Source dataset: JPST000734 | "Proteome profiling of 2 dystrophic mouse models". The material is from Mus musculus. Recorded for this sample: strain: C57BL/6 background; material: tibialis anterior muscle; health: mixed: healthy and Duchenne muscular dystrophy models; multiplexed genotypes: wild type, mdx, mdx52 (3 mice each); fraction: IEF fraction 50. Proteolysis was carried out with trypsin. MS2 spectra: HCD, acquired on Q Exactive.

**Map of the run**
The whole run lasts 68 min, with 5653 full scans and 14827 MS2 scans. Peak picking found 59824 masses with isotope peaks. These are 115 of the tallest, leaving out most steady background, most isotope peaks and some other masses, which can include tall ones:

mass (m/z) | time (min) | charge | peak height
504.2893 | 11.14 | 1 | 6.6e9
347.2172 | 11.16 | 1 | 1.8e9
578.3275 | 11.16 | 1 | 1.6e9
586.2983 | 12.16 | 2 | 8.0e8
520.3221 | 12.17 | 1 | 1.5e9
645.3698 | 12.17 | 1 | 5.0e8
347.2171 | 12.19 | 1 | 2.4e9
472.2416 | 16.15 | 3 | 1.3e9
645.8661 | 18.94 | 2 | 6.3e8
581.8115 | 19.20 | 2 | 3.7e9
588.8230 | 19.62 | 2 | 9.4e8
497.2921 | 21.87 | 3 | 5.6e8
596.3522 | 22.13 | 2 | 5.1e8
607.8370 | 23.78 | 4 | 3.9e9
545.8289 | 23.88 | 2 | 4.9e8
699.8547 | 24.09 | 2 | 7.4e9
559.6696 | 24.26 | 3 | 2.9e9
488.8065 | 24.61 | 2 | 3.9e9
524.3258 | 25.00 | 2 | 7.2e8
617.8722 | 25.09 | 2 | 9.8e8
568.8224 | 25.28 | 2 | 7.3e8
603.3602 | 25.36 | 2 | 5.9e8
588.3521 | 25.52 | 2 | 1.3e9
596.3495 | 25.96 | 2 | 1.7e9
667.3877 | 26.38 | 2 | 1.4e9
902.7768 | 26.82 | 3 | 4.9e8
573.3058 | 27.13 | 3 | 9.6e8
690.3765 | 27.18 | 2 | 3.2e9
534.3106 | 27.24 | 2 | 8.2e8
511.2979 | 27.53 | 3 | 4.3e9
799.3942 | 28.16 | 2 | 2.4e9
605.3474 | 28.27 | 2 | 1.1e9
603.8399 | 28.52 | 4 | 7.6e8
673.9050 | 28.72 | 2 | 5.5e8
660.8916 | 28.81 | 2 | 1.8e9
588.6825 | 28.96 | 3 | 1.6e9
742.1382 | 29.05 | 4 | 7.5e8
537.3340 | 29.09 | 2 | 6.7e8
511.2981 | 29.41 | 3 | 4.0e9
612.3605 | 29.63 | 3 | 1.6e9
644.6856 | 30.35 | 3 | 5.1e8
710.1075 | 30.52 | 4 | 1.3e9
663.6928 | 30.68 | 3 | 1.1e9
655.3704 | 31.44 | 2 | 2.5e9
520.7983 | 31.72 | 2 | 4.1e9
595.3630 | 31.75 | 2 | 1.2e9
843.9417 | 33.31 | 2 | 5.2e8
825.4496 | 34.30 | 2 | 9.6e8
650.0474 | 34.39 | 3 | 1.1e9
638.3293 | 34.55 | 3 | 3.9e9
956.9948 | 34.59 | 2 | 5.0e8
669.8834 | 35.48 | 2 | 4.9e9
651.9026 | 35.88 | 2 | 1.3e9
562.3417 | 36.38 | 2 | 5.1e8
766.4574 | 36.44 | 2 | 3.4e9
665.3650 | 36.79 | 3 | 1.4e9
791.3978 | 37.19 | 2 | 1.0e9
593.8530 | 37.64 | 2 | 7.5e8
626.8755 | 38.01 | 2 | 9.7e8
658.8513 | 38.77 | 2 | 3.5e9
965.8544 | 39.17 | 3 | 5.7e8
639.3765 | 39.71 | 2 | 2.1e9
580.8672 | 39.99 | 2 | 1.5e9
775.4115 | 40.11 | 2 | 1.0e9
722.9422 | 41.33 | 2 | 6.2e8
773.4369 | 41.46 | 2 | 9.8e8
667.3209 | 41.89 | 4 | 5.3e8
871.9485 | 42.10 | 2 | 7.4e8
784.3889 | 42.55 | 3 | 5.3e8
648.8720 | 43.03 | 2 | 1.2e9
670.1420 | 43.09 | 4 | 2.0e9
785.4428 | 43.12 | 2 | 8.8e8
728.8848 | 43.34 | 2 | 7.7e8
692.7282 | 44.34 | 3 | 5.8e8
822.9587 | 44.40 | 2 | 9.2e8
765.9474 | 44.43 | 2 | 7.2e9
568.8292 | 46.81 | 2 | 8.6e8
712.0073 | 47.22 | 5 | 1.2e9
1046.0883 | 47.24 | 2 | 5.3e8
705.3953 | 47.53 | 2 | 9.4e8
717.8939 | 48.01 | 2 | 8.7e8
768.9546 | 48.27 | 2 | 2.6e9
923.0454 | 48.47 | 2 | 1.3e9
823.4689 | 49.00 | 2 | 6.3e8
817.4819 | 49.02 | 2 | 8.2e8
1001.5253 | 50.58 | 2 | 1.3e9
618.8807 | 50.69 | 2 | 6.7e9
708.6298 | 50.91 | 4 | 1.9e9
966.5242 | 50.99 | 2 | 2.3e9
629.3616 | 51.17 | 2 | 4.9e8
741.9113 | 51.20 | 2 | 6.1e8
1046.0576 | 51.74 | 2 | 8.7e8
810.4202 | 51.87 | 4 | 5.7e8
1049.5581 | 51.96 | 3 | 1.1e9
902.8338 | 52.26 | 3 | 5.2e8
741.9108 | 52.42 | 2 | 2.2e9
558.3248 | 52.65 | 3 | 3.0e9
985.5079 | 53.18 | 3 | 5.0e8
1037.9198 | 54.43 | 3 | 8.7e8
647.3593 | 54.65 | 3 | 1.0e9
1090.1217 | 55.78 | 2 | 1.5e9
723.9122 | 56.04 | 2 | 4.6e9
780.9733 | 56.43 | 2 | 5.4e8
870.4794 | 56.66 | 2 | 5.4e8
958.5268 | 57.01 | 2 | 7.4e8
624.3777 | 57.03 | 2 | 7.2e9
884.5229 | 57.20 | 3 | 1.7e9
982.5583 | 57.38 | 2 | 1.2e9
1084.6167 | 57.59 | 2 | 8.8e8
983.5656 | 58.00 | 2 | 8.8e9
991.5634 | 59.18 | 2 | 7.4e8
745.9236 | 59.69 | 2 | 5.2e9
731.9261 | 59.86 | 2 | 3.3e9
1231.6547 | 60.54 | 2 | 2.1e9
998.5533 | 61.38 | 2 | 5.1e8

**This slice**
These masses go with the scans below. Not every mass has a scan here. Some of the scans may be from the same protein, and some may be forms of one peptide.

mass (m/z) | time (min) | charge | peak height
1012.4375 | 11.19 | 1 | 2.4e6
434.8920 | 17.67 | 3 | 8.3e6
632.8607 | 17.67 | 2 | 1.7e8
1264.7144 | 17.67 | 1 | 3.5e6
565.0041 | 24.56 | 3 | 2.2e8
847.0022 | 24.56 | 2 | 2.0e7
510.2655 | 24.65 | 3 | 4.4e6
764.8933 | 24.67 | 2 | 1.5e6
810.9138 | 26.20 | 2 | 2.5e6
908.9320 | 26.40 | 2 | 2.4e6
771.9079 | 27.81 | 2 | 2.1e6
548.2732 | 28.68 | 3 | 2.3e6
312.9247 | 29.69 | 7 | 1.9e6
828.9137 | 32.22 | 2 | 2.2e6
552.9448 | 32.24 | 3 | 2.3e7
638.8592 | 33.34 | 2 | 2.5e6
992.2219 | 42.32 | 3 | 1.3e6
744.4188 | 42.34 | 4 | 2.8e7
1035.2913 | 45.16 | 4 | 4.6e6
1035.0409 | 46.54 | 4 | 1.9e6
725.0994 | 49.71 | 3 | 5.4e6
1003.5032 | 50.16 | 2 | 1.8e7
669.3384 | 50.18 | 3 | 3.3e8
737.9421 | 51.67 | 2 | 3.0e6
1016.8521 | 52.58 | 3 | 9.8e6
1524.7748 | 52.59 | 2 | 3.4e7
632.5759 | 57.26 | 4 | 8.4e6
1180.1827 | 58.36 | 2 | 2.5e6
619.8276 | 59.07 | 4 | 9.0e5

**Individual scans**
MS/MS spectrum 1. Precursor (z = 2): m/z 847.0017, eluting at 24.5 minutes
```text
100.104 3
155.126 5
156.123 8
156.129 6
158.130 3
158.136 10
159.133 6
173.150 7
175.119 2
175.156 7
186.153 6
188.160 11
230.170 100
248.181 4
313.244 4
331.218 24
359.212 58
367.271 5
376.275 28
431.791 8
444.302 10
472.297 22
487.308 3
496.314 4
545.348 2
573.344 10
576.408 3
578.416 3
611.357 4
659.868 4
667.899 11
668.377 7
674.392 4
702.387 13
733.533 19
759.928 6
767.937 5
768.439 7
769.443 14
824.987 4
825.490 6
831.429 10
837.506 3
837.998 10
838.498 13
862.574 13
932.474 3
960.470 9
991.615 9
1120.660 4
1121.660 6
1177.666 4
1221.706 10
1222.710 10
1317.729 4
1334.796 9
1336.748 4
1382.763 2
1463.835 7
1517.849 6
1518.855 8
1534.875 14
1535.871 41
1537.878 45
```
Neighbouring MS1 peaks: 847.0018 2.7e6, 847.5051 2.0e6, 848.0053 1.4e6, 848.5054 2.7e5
Explained peaks:
376.28,y1 +K(tmt)
733.53,y2 +K(tmt)
862.57,y3 +E
991.62,y4 +E
496.31,y4²⁺
1120.66,y5 +E
1221.71,y6 +T
611.36,y6²⁺
1334.80,y7 +L
667.90,y7²⁺
359.21,b1 +(tmt)-E
472.30,b2 +L
573.34,b3 +T
702.39,b4 +E
831.43,b5 +E
960.47,b6 +E
1317.73,b7 +K(tmt)
487.31,y4-H2O²⁺
331.22,a1
444.30,a2
545.35,a3
674.39,a4
932.47,a6
838.00,parent-H2O²⁺
230.17,tag ion
838.50,parent-H2O²⁺ iso1
1121.66,y5 iso1
1222.71,y6 iso1
Top candidate: (tmt)-ELTEEEK(tmt)K(tmt)
Est. probability: 0.99
From: Titin (Ttn, A2ASS6)

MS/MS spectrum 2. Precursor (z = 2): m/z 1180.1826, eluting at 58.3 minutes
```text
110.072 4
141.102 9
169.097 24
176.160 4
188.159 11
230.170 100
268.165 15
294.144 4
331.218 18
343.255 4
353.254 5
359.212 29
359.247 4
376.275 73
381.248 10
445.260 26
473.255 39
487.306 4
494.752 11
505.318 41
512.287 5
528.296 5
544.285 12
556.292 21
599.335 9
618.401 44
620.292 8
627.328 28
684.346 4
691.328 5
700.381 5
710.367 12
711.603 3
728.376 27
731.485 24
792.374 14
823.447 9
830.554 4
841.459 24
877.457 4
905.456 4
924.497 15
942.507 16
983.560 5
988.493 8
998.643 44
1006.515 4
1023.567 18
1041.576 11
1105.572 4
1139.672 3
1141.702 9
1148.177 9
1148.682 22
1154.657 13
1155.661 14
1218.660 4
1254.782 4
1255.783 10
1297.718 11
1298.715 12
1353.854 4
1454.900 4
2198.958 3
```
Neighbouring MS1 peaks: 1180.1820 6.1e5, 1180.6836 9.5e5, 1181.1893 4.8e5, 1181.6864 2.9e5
Explained peaks:
376.28,y1 +K(tmt)
505.32,y2 +E
618.40,y3 +I
731.49,y4 +I
830.55,y5 +V
998.64,y7 +PA
1141.70,y8 +E(me)
1254.78,y9 +L
1353.85,y10 +V
1454.90,y11 +T
359.21,b1 +(tmt)-E
473.26,b2 +N
620.29,b3 +M(ox)
691.33,b4 +A
792.37,b5 +T
905.46,b6 +L
1006.52,b7 +T
1105.57,b8 +V
1218.66,b9 +L
359.25,y1-NH3
487.31,y2-H2O
556.29,b3-CH4SO
627.33,b4-CH4SO
728.38,b5-CH4SO
841.46,b6-CH4SO
942.51,b7-CH4SO
988.49,b7-H2O
1041.58,b8-CH4SO
1154.66,b9-CH4SO
1297.72,b10-CH4SO
331.22,a1
445.26,a2
1148.18,parent-CH4SO²⁺
141.10,int. PA-CO
169.10,int. PA
268.17,int. PAV
381.25,int. PAVI
230.17,tag ion
1148.68,parent-CH4SO²⁺ iso1
1155.66,b9-CH4SO iso1
1298.72,b10-CH4SO iso1
Top candidate: (tmt)-ENM(ox)ATLTVLE(me)PAVIIEK(tmt)
Est. probability: 0.90
From: Titin (Ttn, A2ASS6)

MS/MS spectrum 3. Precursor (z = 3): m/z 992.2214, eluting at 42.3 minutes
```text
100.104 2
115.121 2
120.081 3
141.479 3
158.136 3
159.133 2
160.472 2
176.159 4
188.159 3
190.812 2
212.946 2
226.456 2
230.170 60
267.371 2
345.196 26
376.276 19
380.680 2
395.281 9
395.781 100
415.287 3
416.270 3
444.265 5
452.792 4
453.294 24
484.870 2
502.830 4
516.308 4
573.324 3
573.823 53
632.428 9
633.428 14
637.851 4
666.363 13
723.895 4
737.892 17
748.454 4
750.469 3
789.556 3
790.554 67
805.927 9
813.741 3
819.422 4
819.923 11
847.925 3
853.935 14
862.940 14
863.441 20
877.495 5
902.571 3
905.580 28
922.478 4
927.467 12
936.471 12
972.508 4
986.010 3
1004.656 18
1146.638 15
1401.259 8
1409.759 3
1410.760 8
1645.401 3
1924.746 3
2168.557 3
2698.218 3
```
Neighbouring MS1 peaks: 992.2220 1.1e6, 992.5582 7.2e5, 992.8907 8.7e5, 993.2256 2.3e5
Explained peaks:
376.28,y1 +K(tmt)
790.55,y3 +GK(tmt)
395.78,y3²⁺
905.58,y4 +D
453.29,y4²⁺
1004.66,y5 +V
502.83,y5²⁺
877.50,y17³⁺
345.20,b1 +(tmt)-D
444.27,b2 +V
902.57,b4 +TK(tmt)
516.31,b5²⁺ +E
1146.64,b6 +D
573.82,b6²⁺
637.85,b7²⁺ +Q
666.36,b8²⁺ +G
737.89,b9²⁺ +E(me)
819.42,b10²⁺ +Y
862.94,b11²⁺ +S
936.47,b12²⁺ +F
986.01,b13²⁺ +V
853.94,b11-H2O²⁺
927.47,b12-H2O²⁺
416.27,a2
415.29,int. GK(tmt)
120.08,immonium F
230.17,tag ion
863.44,b11²⁺ iso1
Top candidate: (tmt)-DVTK(tmt)EDQGE(me)YSFVVDGK(tmt)K(tmt)
Est. probability: 0.90
From: Titin (Ttn, A2ASS6)

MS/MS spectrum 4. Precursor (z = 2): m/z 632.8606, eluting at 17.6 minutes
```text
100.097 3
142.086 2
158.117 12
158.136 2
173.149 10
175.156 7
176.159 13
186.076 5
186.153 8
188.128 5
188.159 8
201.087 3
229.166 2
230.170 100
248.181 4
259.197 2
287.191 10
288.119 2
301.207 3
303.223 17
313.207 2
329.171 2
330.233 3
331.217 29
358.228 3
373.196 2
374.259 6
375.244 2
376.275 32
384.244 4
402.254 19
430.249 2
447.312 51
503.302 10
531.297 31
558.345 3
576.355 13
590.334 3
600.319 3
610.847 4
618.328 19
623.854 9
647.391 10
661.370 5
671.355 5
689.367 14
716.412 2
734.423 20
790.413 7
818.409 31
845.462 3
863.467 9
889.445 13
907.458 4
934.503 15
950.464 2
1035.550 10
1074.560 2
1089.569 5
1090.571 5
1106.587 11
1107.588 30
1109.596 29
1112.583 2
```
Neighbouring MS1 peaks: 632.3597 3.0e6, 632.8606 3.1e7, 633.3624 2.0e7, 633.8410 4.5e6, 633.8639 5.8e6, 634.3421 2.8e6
Explained peaks:
376.28,y1 +K(tmt)
447.31,y2 +A
576.36,y3 +E
647.39,y4 +A
734.42,y5 +S
863.47,y6 +E
934.50,y7 +A
331.22,b1 +(tmt)-T
402.25,b2 +A
531.30,b3 +E
618.33,b4 +S
689.37,b5 +A
818.41,b6 +E
889.45,b7 +A
558.35,y3-H2O
716.41,y5-H2O
845.46,y6-H2O
384.24,b2-H2O
600.32,b4-H2O
671.36,b5-H2O
303.22,a1
374.26,a2
503.30,a3
590.33,a4
661.37,a5
790.41,a6
623.85,parent-H2O²⁺
201.09,int. AE
288.12,int. AES
230.17,tag ion
Top candidate: (tmt)-TAESAEAK(tmt)
Est. probability: 0.99
From: a variant or close relative of Titin (Ttn, A2ASS6)

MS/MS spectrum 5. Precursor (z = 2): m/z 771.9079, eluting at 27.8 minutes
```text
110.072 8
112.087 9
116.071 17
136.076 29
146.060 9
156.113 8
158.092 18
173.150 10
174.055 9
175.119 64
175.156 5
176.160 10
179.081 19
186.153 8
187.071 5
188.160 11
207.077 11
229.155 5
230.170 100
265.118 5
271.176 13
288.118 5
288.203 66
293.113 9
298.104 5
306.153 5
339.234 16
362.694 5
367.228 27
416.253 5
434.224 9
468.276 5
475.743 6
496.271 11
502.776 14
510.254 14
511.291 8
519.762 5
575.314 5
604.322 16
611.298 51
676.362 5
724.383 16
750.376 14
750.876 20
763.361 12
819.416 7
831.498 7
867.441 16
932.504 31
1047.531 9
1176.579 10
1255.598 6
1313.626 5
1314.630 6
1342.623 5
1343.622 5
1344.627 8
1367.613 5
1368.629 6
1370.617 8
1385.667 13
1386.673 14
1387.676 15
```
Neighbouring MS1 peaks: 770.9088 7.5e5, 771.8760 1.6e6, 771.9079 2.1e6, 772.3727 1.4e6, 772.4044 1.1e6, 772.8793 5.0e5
Explained peaks:
175.12,y1 +R
288.20,y2 +L
575.31,y5 +SAE
676.36,y6 +T
819.42,y7 +E(me)
932.50,y8 +L
1047.53,y9 +D
1176.58,y10 +E
367.23,b1 +(tmt)-H
496.27,b2 +E
611.30,b3 +D
724.38,b4 +L
867.44,b5 +E(me)
434.22,b5²⁺
1255.60,b9
158.09,y1-NH3
271.18,y2-NH3
475.74,b6-H2O²⁺
339.23,a1
468.28,a2
288.12,int. SAE
110.07,immonium H
112.09,immonium R-NH3
230.17,tag ion
Top candidate: (tmt)-HEDLE(me)TSAELR
Est. probability: 0.90
From: Titin (Ttn, A2ASS6)

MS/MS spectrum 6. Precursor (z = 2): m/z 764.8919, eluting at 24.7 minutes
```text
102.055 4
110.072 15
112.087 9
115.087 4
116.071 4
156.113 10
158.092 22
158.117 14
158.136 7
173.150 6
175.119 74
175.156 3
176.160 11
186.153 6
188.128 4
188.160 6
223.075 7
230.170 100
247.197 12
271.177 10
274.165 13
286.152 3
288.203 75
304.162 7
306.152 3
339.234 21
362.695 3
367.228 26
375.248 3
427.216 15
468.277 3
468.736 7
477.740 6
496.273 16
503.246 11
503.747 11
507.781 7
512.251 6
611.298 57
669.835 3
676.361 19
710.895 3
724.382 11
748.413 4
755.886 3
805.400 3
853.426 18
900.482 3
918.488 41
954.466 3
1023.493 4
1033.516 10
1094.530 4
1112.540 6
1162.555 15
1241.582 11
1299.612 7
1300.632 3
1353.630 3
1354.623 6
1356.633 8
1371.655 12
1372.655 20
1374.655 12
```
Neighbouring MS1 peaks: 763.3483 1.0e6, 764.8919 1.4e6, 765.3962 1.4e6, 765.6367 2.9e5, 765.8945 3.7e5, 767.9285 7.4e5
Relative to scan 5, the neutral mass is about 14.03 Da lighter. Shared peaks include that scan's b1, b2, b3, b4, y1, y2 and y6. Moved by the same mass, divided by the ion's charge: scan 5's b5 to 853.43, b5²⁺ to 427.22, b9 to 1241.58, y7 to 805.40, y8 to 918.49.
Explained peaks:
175.12,y1 +R
288.20,y2 +L
676.36,y6
805.40,y7 +E
918.49,y8 +L
1033.52,y9 +D
1162.56,y10 +E
367.23,b1 +(tmt)-H
496.27,b2 +E
611.30,b3 +D
724.38,b4 +L
853.43,b5 +E
427.22,b5²⁺
954.47,b6 +T
477.74,b6²⁺
1112.54,b8 +SA
1241.58,b9 +E
158.09,y1-NH3
271.18,y2-NH3
900.48,y8-H2O
468.74,b6-H2O²⁺
1023.49,b7-H2O
512.25,b7-H2O²⁺
1094.53,b8-H2O
339.23,a1
468.28,a2
755.89,parent-H2O²⁺
102.06,immonium E
110.07,immonium H
112.09,immonium R-NH3
230.17,tag ion
Top candidate: (tmt)-HEDLETSAELR
Est. probability: 0.99
From: Titin (Ttn, A2ASS6)

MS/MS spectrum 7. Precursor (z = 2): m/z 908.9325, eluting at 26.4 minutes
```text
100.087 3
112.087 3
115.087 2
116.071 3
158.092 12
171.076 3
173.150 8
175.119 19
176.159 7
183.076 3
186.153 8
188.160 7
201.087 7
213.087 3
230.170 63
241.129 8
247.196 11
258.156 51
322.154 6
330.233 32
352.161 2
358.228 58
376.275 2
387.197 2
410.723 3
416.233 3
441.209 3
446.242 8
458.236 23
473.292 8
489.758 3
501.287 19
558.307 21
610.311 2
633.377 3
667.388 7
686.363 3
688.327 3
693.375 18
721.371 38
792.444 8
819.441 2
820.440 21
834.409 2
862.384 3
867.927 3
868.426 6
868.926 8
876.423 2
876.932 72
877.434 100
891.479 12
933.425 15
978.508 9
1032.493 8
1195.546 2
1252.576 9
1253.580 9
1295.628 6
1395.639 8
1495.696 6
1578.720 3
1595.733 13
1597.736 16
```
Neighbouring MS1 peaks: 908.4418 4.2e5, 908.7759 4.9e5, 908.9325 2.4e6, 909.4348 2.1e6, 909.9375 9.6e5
Explained peaks:
175.12,y1 +R
322.15,y2 +M(ox)
358.23,b1 +(tmt)-Q
501.29,b2 +E(me)
558.31,b3 +G
721.37,b4 +Y
820.44,b5 +V
891.48,b6 +A
978.51,b7 +S
1295.63,b10 +STE
1495.70,b12 +AE
158.09,y1-NH3
258.16,y2-CH4SO
387.20,y3-CH4SO
458.24,y4-CH4SO
688.33,y6-CH4SO
862.38,y8-CH4SO
933.43,y9-CH4SO
1032.49,y10-CH4SO
1252.58,y12-CH4SO
1395.64,y13-CH4SO
330.23,a1
473.29,a2
693.38,a4
792.44,a5
876.93,parent-CH4SO²⁺
112.09,immonium R-NH3
230.17,tag ion
877.43,parent-CH4SO²⁺ iso1
1253.58,y12-CH4SO iso1
Top candidate: (tmt)-QE(me)GYVASSTEAEM(ox)R
Est. probability: 0.90
From: Titin (Ttn, A2ASS6)

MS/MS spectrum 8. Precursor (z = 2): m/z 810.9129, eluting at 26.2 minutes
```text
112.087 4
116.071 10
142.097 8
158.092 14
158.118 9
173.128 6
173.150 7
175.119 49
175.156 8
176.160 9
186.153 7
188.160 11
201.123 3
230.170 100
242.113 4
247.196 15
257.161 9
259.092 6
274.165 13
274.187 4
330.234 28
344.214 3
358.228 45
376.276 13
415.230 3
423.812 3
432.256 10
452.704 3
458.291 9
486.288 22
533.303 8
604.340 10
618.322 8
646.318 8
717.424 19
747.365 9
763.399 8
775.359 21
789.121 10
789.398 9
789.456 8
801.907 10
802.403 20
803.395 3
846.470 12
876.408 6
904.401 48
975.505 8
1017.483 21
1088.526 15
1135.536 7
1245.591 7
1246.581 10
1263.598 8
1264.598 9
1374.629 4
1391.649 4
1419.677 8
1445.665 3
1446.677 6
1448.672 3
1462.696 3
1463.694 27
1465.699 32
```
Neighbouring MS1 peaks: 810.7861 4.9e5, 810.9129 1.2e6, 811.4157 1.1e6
Explained peaks:
175.12,y1 +R
274.19,y2 +V
432.26,y4 +GT
533.30,y5 +T
604.34,y6 +A
717.42,y7 +L
846.47,y8 +E
975.51,y9 +E
1135.54,y10 +C(cam)
1263.60,y11 +Q
358.23,b1 +(tmt)-Q
486.29,b2 +Q
646.32,b3 +C(cam)
775.36,b4 +E
904.40,b5 +E
1017.48,b6 +L
1088.53,b7 +A
1246.58,b9 +TG
158.09,y1-NH3
257.16,y2-NH3
415.23,y4-NH3
1245.59,y11-H2O
330.23,a1
458.29,a2
618.32,a3
747.37,a4
876.41,a5
801.91,parent-H2O²⁺
802.40,parent-NH3²⁺
173.13,int. TV-CO
201.12,int. TV
259.09,int. EE
112.09,immonium R-NH3
230.17,tag ion
1264.60,y11 iso1
Top candidate: (tmt)-QQC(cam)EELATGTVR
Est. probability: 0.99
From: Sorting nexin-4 (Snx4, Q91YJ2)

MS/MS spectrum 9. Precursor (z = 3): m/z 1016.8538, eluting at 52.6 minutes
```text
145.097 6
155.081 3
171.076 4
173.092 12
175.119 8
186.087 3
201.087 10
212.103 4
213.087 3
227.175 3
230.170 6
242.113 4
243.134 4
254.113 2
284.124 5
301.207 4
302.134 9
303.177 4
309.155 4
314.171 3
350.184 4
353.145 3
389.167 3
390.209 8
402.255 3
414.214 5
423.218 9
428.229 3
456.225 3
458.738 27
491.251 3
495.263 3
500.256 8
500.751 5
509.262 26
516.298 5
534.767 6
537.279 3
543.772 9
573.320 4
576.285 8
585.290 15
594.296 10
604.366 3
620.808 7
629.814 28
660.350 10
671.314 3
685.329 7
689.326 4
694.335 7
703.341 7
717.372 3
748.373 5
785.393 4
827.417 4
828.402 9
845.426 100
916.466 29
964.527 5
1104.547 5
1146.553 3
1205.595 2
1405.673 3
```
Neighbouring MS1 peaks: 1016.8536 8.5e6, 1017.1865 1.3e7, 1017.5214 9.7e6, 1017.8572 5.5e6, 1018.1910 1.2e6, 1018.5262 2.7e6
Explained peaks:
175.12,y1 +R
303.18,y2 +Q
390.21,y3 +S
537.28,y4 +F
748.37,y6 +PN
423.22,y7²⁺ +P
458.74,y8²⁺ +A
509.26,y9²⁺ +T
1146.55,y10 +E
301.21,b1 +(tmt)-A
402.26,b2 +T
516.30,b3 +N
573.32,b4 +G
660.35,b5 +S
717.37,b6 +G
845.43,b7 +Q
916.47,b8 +A
1104.55,b10 +TS
1205.60,b11 +T
1405.67,b13 +AE
414.21,y7-H2O²⁺
500.26,y9-H2O²⁺
500.75,y9-NH3²⁺
827.42,b7-H2O
828.40,b7-NH3
145.10,int. AT-CO
155.08,int. AT-H2O
173.09,int. AT
186.09,int. GQ
201.09,int. AE
212.10,int. PN
227.18,int. LL
243.13,int. EL
284.12,int. TAE-H2O
302.13,int. TAE
309.16,int. PPN
314.17,int. AEL
389.17,int. STAE
456.23,int. PPNF
671.31,int. PPNFSQ
230.17,tag ion
Top candidate: (tmt)-ATNGSGQATSTAELLVTAETAPPNFSQR
Est. probability: 0.99
From: Titin (Ttn, A2ASS6)

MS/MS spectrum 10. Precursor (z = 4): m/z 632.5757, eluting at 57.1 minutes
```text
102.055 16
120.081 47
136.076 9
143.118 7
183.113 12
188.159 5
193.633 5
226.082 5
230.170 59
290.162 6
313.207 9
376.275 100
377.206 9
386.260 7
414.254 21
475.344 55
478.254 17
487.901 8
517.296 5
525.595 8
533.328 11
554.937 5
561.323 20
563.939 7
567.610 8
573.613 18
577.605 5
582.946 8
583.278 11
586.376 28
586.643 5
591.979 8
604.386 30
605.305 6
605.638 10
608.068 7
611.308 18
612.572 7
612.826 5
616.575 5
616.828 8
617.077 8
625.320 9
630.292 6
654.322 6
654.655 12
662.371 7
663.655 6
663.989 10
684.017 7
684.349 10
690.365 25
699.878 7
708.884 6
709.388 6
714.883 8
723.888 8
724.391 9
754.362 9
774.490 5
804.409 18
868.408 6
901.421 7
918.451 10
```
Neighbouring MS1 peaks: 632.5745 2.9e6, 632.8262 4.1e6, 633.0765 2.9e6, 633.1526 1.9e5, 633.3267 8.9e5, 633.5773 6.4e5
Explained peaks: none made
Top candidate: unknown

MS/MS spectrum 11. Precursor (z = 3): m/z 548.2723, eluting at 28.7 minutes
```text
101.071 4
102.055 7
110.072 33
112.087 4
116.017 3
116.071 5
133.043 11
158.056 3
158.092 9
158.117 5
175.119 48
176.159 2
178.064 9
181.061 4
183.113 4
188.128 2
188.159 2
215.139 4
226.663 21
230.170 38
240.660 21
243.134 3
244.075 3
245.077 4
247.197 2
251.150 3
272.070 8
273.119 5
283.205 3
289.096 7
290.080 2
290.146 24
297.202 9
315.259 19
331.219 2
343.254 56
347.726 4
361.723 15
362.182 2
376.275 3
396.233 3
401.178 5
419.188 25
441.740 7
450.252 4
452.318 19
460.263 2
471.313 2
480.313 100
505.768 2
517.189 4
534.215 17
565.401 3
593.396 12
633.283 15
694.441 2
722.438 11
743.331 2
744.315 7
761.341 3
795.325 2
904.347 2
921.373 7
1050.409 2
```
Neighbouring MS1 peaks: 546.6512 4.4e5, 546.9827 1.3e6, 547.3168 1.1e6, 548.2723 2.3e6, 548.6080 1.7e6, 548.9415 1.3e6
Explained peaks:
175.12,y1 +R
290.15,y2 +D
419.19,y3 +E
534.22,y4 +D
633.28,y5 +V
761.34,y6 +Q
921.37,y7 +C(cam)
1050.41,y8 +E
343.25,b1 +(tmt)-I
480.31,b2 +H
240.66,b2²⁺
593.40,b3 +L
297.20,b3²⁺
722.44,b4 +E
361.72,b4²⁺
441.74,b5²⁺ +C(cam)
505.77,b6²⁺ +Q
158.09,y1-NH3
273.12,y2-NH3
401.18,y3-H2O
517.19,y4-NH3
743.33,y6-H2O
744.32,y6-NH3
904.35,y7-NH3
315.26,a1
452.32,a2
565.40,a3
694.44,a4
215.14,int. LE-CO
243.13,int. LE
245.08,int. DE
251.15,int. HL
272.07,int. EC(cam)-H2O
289.10,int. C(cam)Q
290.08,int. EC(cam)
101.07,immonium Q
102.06,immonium E
110.07,immonium H
112.09,immonium R-NH3
133.04,immonium C(cam)
230.17,tag ion
Top candidate: (tmt)-IHLEC(cam)QVDEDR
Est. probability: 0.99
From: Titin (Ttn, A2ASS6)

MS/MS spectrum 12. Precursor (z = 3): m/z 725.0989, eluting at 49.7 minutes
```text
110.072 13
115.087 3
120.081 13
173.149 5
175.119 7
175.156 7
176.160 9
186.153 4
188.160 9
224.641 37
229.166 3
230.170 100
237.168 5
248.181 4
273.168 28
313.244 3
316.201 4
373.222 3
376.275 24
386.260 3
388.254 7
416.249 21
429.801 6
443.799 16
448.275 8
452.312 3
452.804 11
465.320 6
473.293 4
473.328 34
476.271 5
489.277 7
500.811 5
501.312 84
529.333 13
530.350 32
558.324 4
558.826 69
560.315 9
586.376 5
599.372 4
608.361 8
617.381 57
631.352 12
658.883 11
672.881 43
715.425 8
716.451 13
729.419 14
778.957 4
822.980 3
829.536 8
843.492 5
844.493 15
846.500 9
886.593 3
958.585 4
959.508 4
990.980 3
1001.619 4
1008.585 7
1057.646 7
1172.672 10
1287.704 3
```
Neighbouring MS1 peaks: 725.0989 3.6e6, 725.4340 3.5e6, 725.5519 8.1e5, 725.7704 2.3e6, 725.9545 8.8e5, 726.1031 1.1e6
Explained peaks:
376.28,y1 +K(tmt)
473.33,y2 +P
237.17,y2²⁺
530.35,y3 +G
617.38,y4 +S
716.45,y5 +V
829.54,y6 +L
958.59,y7 +E
1057.65,y8 +V
1172.67,y9 +D
1287.70,y10 +D
822.98,y11²⁺ +K(tmt)
416.25,b1 +(tmt)-W
529.33,b2 +L
886.59,b3 +K(tmt)
443.80,b3²⁺
1001.62,b4 +D
501.31,b4²⁺
558.83,b5²⁺ +D
608.36,b6²⁺ +V
672.88,b7²⁺ +E
729.42,b8²⁺ +L
778.96,b9²⁺ +V
599.37,y4-H2O
388.25,a1
473.29,int. K(tmt)D
586.38,int. LK(tmt)D
230.17,tag ion
Top candidate: (tmt)-WLK(tmt)DDVELVSGPK(tmt)
Est. probability: 0.99
From: Titin (Ttn, A2ASS6)

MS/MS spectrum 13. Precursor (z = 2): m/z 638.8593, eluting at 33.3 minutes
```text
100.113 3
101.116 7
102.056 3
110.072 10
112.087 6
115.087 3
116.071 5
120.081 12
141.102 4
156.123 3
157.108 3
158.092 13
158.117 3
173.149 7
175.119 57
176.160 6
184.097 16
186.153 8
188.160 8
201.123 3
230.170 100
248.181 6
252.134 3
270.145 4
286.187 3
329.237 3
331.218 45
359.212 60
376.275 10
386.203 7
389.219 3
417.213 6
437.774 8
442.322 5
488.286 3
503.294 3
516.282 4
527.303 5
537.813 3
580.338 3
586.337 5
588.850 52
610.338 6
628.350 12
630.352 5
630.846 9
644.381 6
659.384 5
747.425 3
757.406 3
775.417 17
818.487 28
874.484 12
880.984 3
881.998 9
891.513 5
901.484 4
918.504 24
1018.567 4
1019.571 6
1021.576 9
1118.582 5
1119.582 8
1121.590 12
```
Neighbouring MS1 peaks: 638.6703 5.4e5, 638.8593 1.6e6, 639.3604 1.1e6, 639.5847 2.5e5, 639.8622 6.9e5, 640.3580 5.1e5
Explained peaks:
175.12,y1 +R
918.50,y7
359.21,b1 +(tmt)-E
527.30,b3 +PA
628.35,b4 +T
775.42,b5 +F
874.48,b6 +V
157.11,y1-H2O
158.09,y1-NH3
386.20,y2-NH3
901.48,y7-NH3
610.34,b4-H2O
757.41,b5-H2O
331.22,a1
747.43,a5
252.13,int. PAT-H2O
270.15,int. PAT
417.21,int. PATF
516.28,int. PATFV
102.06,immonium E
112.09,immonium R-NH3
120.08,immonium F
230.17,tag ion
Top candidate: (tmt)-EPATFVK(succ)R
Est. probability: 0.90
From: Titin (Ttn, A2ASS6)

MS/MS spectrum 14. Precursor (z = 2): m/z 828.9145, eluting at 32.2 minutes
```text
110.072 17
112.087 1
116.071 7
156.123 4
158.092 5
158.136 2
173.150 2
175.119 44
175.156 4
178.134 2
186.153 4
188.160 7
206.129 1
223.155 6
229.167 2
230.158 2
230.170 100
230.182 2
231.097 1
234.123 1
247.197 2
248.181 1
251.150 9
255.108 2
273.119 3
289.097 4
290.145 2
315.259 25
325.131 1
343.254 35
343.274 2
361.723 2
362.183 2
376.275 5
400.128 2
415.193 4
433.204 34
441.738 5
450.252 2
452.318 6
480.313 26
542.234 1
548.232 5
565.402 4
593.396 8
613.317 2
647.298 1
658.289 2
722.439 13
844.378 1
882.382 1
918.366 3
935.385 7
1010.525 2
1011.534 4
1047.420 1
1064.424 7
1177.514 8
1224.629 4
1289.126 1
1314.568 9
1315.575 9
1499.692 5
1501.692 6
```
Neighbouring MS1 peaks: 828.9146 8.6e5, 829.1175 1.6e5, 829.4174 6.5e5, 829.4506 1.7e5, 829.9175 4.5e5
Compared with scan 11, this peptide measures about 14.02 Da heavier. Shared peaks include that scan's b1, b2, b3, b4, b5²⁺, y1 and y2. Shifted by that mass: scan 11's y3 to 433.20, y4 to 548.23, y5 to 647.30, y7 to 935.39, y8 to 1064.42.
Explained peaks:
175.12,y1 +R
290.15,y2 +D
433.20,y3 +E(me)
548.23,y4 +D
647.30,y5 +V
935.39,y7 +C(cam)Q
1064.42,y8 +E
1177.51,y9 +L
1314.57,y10 +H
343.25,b1 +(tmt)-I
480.31,b2 +H
593.40,b3 +L
722.44,b4 +E
441.74,b5²⁺ +C(cam)
1010.53,b6 +Q
1224.63,b8 +VD
158.09,y1-NH3
273.12,y2-NH3
415.19,y3-H2O
918.37,y7-NH3
315.26,a1
452.32,a2
565.40,a3
223.16,int. HL-CO
251.15,int. HL
289.10,int. C(cam)Q
110.07,immonium H
112.09,immonium R-NH3
230.17,tag ion
1315.58,y10 iso1
Top candidate: (tmt)-IHLEC(cam)QVDE(me)DR
Est. probability: 0.90
From: Titin (Ttn, A2ASS6)

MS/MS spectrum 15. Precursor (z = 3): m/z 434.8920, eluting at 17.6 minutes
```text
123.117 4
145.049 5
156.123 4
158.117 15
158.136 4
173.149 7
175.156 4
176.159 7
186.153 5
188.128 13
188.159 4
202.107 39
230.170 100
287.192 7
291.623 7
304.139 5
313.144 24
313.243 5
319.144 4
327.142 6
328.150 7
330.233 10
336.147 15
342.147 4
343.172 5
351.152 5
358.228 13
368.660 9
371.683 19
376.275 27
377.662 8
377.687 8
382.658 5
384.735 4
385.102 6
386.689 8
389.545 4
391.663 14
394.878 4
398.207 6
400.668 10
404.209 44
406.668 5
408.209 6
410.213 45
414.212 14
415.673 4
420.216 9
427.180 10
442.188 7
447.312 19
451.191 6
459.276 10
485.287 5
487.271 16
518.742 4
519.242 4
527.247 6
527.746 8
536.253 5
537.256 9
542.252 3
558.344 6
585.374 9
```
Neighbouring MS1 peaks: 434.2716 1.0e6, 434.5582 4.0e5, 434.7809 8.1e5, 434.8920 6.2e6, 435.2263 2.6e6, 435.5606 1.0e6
Explained peaks:
376.28,y1 +K(tmt)
447.31,y2 +A
343.17,y4²⁺ +AE(ca)
386.69,y5²⁺ +S
377.69,y5-H2O²⁺
230.17,tag ion
Top candidate: (tmt)-TAESAEAK(tmt) plus a calcium ion in place of two protons (+37.947 Da), site not determined
Est. probability: 0.35
Competing matches: other, 0.65
From: a variant or close relative of Titin (Ttn, A2ASS6), if the peptide is right

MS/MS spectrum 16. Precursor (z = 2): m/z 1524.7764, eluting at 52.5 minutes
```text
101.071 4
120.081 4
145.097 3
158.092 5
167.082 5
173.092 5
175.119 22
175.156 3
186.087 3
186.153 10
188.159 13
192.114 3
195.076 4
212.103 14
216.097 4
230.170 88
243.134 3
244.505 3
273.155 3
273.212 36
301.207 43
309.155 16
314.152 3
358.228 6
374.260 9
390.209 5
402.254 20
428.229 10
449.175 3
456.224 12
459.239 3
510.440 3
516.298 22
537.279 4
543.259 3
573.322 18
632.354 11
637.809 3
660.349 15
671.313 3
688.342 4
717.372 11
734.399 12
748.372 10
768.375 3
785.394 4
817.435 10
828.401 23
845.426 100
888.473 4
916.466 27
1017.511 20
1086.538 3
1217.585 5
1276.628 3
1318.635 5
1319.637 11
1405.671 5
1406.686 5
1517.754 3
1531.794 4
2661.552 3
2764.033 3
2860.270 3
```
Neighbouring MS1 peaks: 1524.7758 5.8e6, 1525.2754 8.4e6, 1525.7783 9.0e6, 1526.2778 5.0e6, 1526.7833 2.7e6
The same neutral mass as scan 9, at another charge and at about the same time. Recurring here: that scan's b6, b7, b8, b13, y1, y3, y4 and y6.
Explained peaks:
175.12,y1 +R
390.21,y3 +SQ
537.28,y4 +F
748.37,y6 +PN
1217.59,y11
1318.64,y12 +T
301.21,b1 +(tmt)-A
402.25,b2 +T
516.30,b3 +N
573.32,b4 +G
660.35,b5 +S
717.37,b6 +G
845.43,b7 +Q
916.47,b8 +A
1017.51,b9 +T
1276.63,b12 +STA
1405.67,b13 +E
158.09,y1-NH3
828.40,b7-NH3
1086.54,b10-H2O
273.21,a1
374.26,a2
632.35,a5
817.44,a7
888.47,a8
145.10,int. AT-CO
173.09,int. AT
186.09,int. GQ
212.10,int. PN
216.10,int. TN
243.13,int. EL
309.16,int. PPN
456.22,int. PPNF
543.26,int. PPNFS
671.31,int. PPNFSQ
101.07,immonium Q
120.08,immonium F
230.17,tag ion
1406.69,b13 iso1
Top candidate: (tmt)-ATNGSGQATSTAELLVTAETAPPNFSQR
Est. probability: 0.99
From: Titin (Ttn, A2ASS6)

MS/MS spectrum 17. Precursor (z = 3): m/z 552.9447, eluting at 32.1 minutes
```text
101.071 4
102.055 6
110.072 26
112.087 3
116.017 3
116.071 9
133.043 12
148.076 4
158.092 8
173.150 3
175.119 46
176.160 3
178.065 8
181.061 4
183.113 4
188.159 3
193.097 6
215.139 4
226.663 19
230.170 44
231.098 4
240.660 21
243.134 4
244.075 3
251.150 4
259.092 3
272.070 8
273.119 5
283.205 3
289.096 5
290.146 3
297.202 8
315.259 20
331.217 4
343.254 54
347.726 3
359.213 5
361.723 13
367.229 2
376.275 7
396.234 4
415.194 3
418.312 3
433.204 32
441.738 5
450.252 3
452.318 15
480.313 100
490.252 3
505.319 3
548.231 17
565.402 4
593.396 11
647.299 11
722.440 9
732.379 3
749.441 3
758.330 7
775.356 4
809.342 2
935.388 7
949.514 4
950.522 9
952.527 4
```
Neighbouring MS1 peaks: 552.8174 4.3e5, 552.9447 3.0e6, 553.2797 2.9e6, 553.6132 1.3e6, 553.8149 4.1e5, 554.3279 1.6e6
Same neutral mass as scan 14, in a different charge state and at about the same time. Shared peaks include that scan's b4, b5²⁺, y1, y2, y3, y4, y5 and y7.
Explained peaks:
175.12,y1 +R
290.15,y2 +D
433.20,y3 +E(me)
548.23,y4 +D
647.30,y5 +V
775.36,y6 +Q
935.39,y7 +C(cam)
343.25,b1 +(tmt)-I
480.31,b2 +H
240.66,b2²⁺
593.40,b3 +L
297.20,b3²⁺
722.44,b4 +E
361.72,b4²⁺
441.74,b5²⁺ +C(cam)
158.09,y1-NH3
273.12,y2-NH3
415.19,y3-H2O
758.33,y6-NH3
315.26,a1
452.32,a2
565.40,a3
215.14,int. LE-CO
231.10,int. DE(me)-CO
243.13,int. LE
251.15,int. HL
259.09,int. DE(me)
289.10,int. C(cam)Q
101.07,immonium Q
102.06,immonium E
110.07,immonium H
112.09,immonium R-NH3
133.04,immonium C(cam)
230.17,tag ion
Top candidate: (tmt)-IHLEC(cam)QVDE(me)DR
Est. probability: 0.90
From: Titin (Ttn, A2ASS6)

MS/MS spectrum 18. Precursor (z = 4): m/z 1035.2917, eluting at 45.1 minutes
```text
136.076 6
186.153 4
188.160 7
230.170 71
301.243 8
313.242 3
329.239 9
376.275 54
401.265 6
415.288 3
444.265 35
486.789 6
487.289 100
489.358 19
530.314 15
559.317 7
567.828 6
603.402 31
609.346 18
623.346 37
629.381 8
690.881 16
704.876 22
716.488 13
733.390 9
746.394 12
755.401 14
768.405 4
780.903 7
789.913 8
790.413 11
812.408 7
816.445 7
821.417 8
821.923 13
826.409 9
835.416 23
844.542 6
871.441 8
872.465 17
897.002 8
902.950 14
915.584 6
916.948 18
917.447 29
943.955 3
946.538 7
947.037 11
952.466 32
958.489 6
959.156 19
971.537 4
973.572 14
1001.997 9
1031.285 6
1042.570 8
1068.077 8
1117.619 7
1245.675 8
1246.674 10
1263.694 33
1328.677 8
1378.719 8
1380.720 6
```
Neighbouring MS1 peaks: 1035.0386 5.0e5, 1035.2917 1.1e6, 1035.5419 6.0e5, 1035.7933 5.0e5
Explained peaks:
376.28,y1 +K(tmt)
489.36,y2 +I
603.40,y3 +N
716.49,y4 +L
844.54,y5 +Q
915.58,y6 +A
1263.69,y9 +SC(cam)T
1378.72,y10 +D
897.00,y12²⁺ +GK(tmt)
946.54,y13²⁺ +V
1068.08,y15²⁺ +NE
329.24,b1 +(tmt)-V
444.27,b2 +D
401.27,b3²⁺ +K(tmt)
973.57,b5 +GD
487.29,b5²⁺
1117.62,b7 +SG
559.32,b7²⁺
1245.68,b8 +Q
623.35,b8²⁺
704.88,b9²⁺ +Y
755.40,b10²⁺ +T
835.42,b11²⁺ +C(cam)
916.95,b12²⁺ +Y
952.47,b13²⁺ +A
1002.00,b14²⁺ +V
1246.67,y9-NH3
746.39,b10-H2O²⁺
826.41,b11-H2O²⁺
943.96,b13-NH3²⁺
301.24,a1
415.29,int. K(tmt)G
530.31,int. DK(tmt)G
629.38,int. VGK(tmt)D
136.08,immonium Y
230.17,tag ion
917.45,b12²⁺ iso1
947.04,y13²⁺ iso1
Top candidate: (tmt)-VDK(tmt)GDSGQYTC(cam)YAVNEVGK(tmt)DSC(cam)TAQLNIK(tmt) picked at isotope +1
Est. probability: 0.90
From: Titin (Ttn, A2ASS6)

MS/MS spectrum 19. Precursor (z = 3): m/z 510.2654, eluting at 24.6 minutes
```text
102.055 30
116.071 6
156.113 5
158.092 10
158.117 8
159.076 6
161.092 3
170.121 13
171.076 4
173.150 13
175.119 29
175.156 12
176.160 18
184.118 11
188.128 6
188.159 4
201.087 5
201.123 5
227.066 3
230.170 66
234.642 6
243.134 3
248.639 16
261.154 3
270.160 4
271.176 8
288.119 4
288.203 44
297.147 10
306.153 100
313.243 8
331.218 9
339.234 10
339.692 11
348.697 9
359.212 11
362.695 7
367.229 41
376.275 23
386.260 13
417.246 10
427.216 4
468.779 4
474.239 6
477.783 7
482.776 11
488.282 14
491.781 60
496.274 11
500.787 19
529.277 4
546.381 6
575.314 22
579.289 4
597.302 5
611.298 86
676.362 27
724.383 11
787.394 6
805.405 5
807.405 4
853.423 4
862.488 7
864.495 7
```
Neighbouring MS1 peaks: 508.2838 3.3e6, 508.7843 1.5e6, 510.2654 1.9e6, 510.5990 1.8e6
The same neutral mass as scan 6, at another charge and at about the same time. The peaks in common include scan 6's b3, b4, b5, b5²⁺, y1, y2, y6 and y7.
Explained peaks:
175.12,y1 +R
288.20,y2 +L
417.25,y3 +E
488.28,y4 +A
575.31,y5 +S
676.36,y6 +T
805.41,y7 +E
367.23,b1 +(tmt)-H
184.12,b1²⁺
496.27,b2 +E
248.64,b2²⁺
611.30,b3 +D
306.15,b3²⁺
724.38,b4 +L
362.70,b4²⁺
853.42,b5 +E
427.22,b5²⁺
158.09,y1-NH3
271.18,y2-NH3
787.39,y7-H2O
297.15,b3-H2O²⁺
339.23,a1
159.08,int. SA
201.09,int. AE
243.13,int. LE
288.12,int. SAE
102.06,immonium E
230.17,tag ion
Top candidate: (tmt)-HEDLETSAELR
Est. probability: 0.99
From: Titin (Ttn, A2ASS6)

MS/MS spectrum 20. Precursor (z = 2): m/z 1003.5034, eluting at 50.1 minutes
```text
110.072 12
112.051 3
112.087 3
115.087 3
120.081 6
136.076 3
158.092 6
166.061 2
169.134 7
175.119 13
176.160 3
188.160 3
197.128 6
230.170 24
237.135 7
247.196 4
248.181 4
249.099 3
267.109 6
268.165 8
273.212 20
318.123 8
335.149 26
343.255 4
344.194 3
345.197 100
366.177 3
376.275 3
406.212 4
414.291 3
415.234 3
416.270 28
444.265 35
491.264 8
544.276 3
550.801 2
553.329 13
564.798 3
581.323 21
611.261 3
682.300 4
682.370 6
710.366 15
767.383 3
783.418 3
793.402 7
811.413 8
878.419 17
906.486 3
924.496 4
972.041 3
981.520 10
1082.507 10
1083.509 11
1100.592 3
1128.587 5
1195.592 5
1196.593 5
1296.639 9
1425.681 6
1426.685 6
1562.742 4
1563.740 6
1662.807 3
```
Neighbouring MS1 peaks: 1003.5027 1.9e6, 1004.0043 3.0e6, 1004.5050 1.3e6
Explained peaks:
175.12,y1 +R
335.15,y2 +C(cam)
611.26,y4 +FE
682.30,y5 +A
878.42,y7 +PV
1082.51,y9 +GF
1195.59,y10 +L
1296.64,y11 +T
1425.68,y12 +E
1562.74,y13 +H
345.20,b1 +(tmt)-D
444.27,b2 +V
581.32,b3 +H
710.37,b4 +E
811.41,b5 +T
924.50,b6 +L
981.52,b7 +G
491.26,b7²⁺
1128.59,b8 +F
564.80,b8²⁺
158.09,y1-NH3
318.12,y2-NH3
793.40,b5-H2O
906.49,b6-H2O
416.27,a2
553.33,a3
682.37,a4
783.42,a5
1100.59,a8
169.13,int. PV-CO
197.13,int. PV
237.14,int. VH
249.10,int. HE-H2O
267.11,int. HE
268.17,int. PVA
344.19,int. FPV
366.18,int. VHE
415.23,int. LGFP
544.28,int. PVAFE
110.07,immonium H
112.09,immonium R-NH3
120.08,immonium F
230.17,tag ion
1083.51,y9 iso1
1196.59,y10 iso1
1426.69,y12 iso1
1563.74,y13 iso1
Top candidate: (tmt)-DVHETLGFPVAFEC(cam)R
Est. probability: 0.99
From: Titin (Ttn, A2ASS6)

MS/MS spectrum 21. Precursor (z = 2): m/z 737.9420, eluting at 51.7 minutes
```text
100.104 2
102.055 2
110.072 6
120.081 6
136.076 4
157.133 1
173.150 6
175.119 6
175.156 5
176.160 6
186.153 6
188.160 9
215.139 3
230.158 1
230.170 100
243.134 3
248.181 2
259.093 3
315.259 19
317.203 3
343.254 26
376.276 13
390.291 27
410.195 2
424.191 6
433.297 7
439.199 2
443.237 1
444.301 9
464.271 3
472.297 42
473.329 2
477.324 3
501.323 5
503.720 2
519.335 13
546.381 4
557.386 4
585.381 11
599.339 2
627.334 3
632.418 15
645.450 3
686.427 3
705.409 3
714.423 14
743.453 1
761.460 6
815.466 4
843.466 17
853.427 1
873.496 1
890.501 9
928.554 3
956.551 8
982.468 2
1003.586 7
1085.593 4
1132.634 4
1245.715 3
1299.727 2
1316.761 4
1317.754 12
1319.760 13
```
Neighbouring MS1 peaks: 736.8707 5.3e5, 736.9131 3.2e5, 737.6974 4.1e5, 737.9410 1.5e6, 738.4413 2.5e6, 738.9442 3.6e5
Explained peaks:
376.28,y1 +K(tmt)
519.34,y2 +E(me)
632.42,y3 +L
761.46,y4 +E
890.50,y5 +E
1003.59,y6 +I
1132.63,y7 +E
343.25,b1 +(tmt)-L
472.30,b2 +E
585.38,b3 +I
714.42,b4 +E
843.47,b5 +E
956.55,b6 +L
501.32,y2-H2O
743.45,y4-H2O
315.26,a1
444.30,a2
557.39,a3
686.43,a4
815.47,a5
928.55,a6
215.14,int. EI-CO
243.13,int. EI
259.09,int. EE
102.06,immonium E
230.17,tag ion
Top candidate: (tmt)-LEIEELE(me)K(tmt)
Est. probability: 0.90
From: Titin (Ttn, A2ASS6)

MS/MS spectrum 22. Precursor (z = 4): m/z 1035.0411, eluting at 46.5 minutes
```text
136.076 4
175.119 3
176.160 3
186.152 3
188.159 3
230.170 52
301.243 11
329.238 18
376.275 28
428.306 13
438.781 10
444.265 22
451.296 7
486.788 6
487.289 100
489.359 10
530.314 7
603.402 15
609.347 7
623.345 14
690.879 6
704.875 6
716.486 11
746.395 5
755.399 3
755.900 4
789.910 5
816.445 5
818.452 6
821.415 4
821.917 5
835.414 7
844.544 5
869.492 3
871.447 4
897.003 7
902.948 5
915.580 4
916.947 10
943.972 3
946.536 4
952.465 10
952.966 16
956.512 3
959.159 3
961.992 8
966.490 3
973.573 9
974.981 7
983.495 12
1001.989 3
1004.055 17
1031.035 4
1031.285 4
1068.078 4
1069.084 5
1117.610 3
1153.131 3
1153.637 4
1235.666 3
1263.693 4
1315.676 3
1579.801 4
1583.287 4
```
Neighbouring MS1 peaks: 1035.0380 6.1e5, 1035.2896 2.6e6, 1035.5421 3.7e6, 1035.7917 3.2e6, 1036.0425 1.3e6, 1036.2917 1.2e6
Explained peaks:
376.28,y1 +K(tmt)
489.36,y2 +I
603.40,y3 +N
716.49,y4 +L
844.54,y5 +Q
915.58,y6 +A
1263.69,y9 +SC(cam)T
897.00,y12²⁺ +GK(tmt)D
946.54,y13²⁺ +V
1068.08,y15²⁺ +NE
1153.13,y17²⁺ +AV
329.24,b1 +(tmt)-V
444.27,b2 +D
973.57,b5 +K(tmt)GD
487.29,b5²⁺
623.35,b8²⁺ +SGQ
704.88,b9²⁺ +Y
755.40,b10²⁺ +T
835.41,b11²⁺ +C(cam)
916.95,b12²⁺ +Y
952.47,b13²⁺ +A
746.40,b10-H2O²⁺
301.24,a1
530.31,int. DK(tmt)G
136.08,immonium Y
230.17,tag ion
755.90,b10²⁺ iso1
952.97,b13²⁺ iso1
1153.64,y17²⁺ iso1
Top candidate: (tmt)-VDK(tmt)GDSGQYTC(cam)YAVNEVGK(tmt)DSC(cam)TAQLNIK(tmt)
Est. probability: 0.99
From: Titin (Ttn, A2ASS6)

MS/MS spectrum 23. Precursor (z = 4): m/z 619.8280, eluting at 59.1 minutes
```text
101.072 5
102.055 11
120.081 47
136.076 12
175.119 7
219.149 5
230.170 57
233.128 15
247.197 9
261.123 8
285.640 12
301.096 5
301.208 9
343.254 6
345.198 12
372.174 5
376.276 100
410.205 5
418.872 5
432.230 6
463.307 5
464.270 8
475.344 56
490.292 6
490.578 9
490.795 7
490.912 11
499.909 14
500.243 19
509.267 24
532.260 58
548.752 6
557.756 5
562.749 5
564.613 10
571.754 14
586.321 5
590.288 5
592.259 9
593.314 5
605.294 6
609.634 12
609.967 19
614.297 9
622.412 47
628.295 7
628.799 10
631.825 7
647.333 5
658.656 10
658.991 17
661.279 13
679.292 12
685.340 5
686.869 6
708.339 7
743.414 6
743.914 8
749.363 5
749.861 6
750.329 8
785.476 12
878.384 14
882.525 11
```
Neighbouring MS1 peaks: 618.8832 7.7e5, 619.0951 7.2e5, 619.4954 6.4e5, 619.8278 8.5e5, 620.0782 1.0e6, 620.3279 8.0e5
Explained peaks:
376.28,y1 +K(tmt)
475.34,y2 +V
622.41,y3 +F
785.48,y4 +Y
882.53,y5 +P
490.29,y6²⁺ +P
686.87,y9²⁺ +ILE(ca)
743.41,y10²⁺ +L
345.20,b1 +(tmt)-D
432.23,b2 +S
592.26,b3 +C(cam)
679.29,b4 +S
750.33,b5 +A
878.38,b6 +Q
661.28,b4-H2O
233.13,int. PY-CO
261.12,int. PY
410.21,int. YFV
101.07,immonium Q
120.08,immonium F
136.08,immonium Y
230.17,tag ion
490.80,y6²⁺ iso1
743.91,y10²⁺ iso1
Top candidate: (tmt)-DSC(cam)SAQILILEPPYFVK(tmt) + a calcium ion in place of two protons (+37.947 Da) (site open)
Est. probability: 0.90
From: Titin (Ttn, A2ASS6)

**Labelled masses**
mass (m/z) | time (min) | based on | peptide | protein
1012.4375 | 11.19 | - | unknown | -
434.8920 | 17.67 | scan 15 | (tmt)-TAESAEAK(tmt) with a calcium ion in place of two protons (+37.947 Da) (unlocalised) (only a guess) | a variant or close relative of Ttn, if the peptide is right
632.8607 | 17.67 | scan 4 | (tmt)-TAESAEAK(tmt) | a variant or close relative of Ttn
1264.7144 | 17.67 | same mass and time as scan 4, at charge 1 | (tmt)-TAESAEAK(tmt) | a variant or close relative of Ttn
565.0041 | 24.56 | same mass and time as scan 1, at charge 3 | (tmt)-ELTEEEK(tmt)K(tmt) | Ttn
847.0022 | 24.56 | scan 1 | (tmt)-ELTEEEK(tmt)K(tmt) | Ttn
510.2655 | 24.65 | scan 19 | (tmt)-HEDLETSAELR | Ttn
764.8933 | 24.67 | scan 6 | (tmt)-HEDLETSAELR | Ttn
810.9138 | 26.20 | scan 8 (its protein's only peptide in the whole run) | (tmt)-QQC(cam)EELATGTVR | Snx4 (rests on one peptide)
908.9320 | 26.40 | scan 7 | (tmt)-QE(me)GYVASSTEAEM(ox)R | Ttn
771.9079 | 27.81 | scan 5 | (tmt)-HEDLE(me)TSAELR | Ttn
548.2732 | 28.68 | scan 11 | (tmt)-IHLEC(cam)QVDEDR | Ttn
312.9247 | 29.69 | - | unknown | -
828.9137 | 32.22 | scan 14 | (tmt)-IHLEC(cam)QVDE(me)DR | Ttn
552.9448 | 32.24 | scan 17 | (tmt)-IHLEC(cam)QVDE(me)DR | Ttn
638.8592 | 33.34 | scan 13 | (tmt)-EPATFVK(succ)R | Ttn
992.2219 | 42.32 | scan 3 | (tmt)-DVTK(tmt)EDQGE(me)YSFVVDGK(tmt)K(tmt) | Ttn
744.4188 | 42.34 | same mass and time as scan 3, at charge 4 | (tmt)-DVTK(tmt)EDQGE(me)YSFVVDGK(tmt)K(tmt) | Ttn
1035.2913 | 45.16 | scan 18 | (tmt)-VDK(tmt)GDSGQYTC(cam)YAVNEVGK(tmt)DSC(cam)TAQLNIK(tmt) picked at isotope +1 | Ttn
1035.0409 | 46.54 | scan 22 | (tmt)-VDK(tmt)GDSGQYTC(cam)YAVNEVGK(tmt)DSC(cam)TAQLNIK(tmt) | Ttn
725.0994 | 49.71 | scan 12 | (tmt)-WLK(tmt)DDVELVSGPK(tmt) | Ttn
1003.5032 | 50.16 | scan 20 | (tmt)-DVHETLGFPVAFEC(cam)R | Ttn
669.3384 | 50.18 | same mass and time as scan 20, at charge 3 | (tmt)-DVHETLGFPVAFEC(cam)R | Ttn
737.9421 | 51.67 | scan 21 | (tmt)-LEIEELE(me)K(tmt) | Ttn
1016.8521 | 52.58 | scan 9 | (tmt)-ATNGSGQATSTAELLVTAETAPPNFSQR | Ttn
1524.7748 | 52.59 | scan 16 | (tmt)-ATNGSGQATSTAELLVTAETAPPNFSQR | Ttn
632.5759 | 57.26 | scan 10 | unknown | -
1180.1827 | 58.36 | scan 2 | (tmt)-ENM(ox)ATLTVLE(me)PAVIIEK(tmt) | Ttn
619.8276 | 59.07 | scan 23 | (tmt)-DSC(cam)SAQILILEPPYFVK(tmt) plus a calcium ion in place of two protons (+37.947 Da), site not determined | Ttn

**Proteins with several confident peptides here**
- Scans 1, 2, 3, 4, 5, 6, 7, 9, 11, 12, 13, 14, 16, 17, 18, 19, 20, 21, 22 and 23: 14 peptides of Titin (Ttn, A2ASS6) or of its close relatives. Scan 15 may belong here too.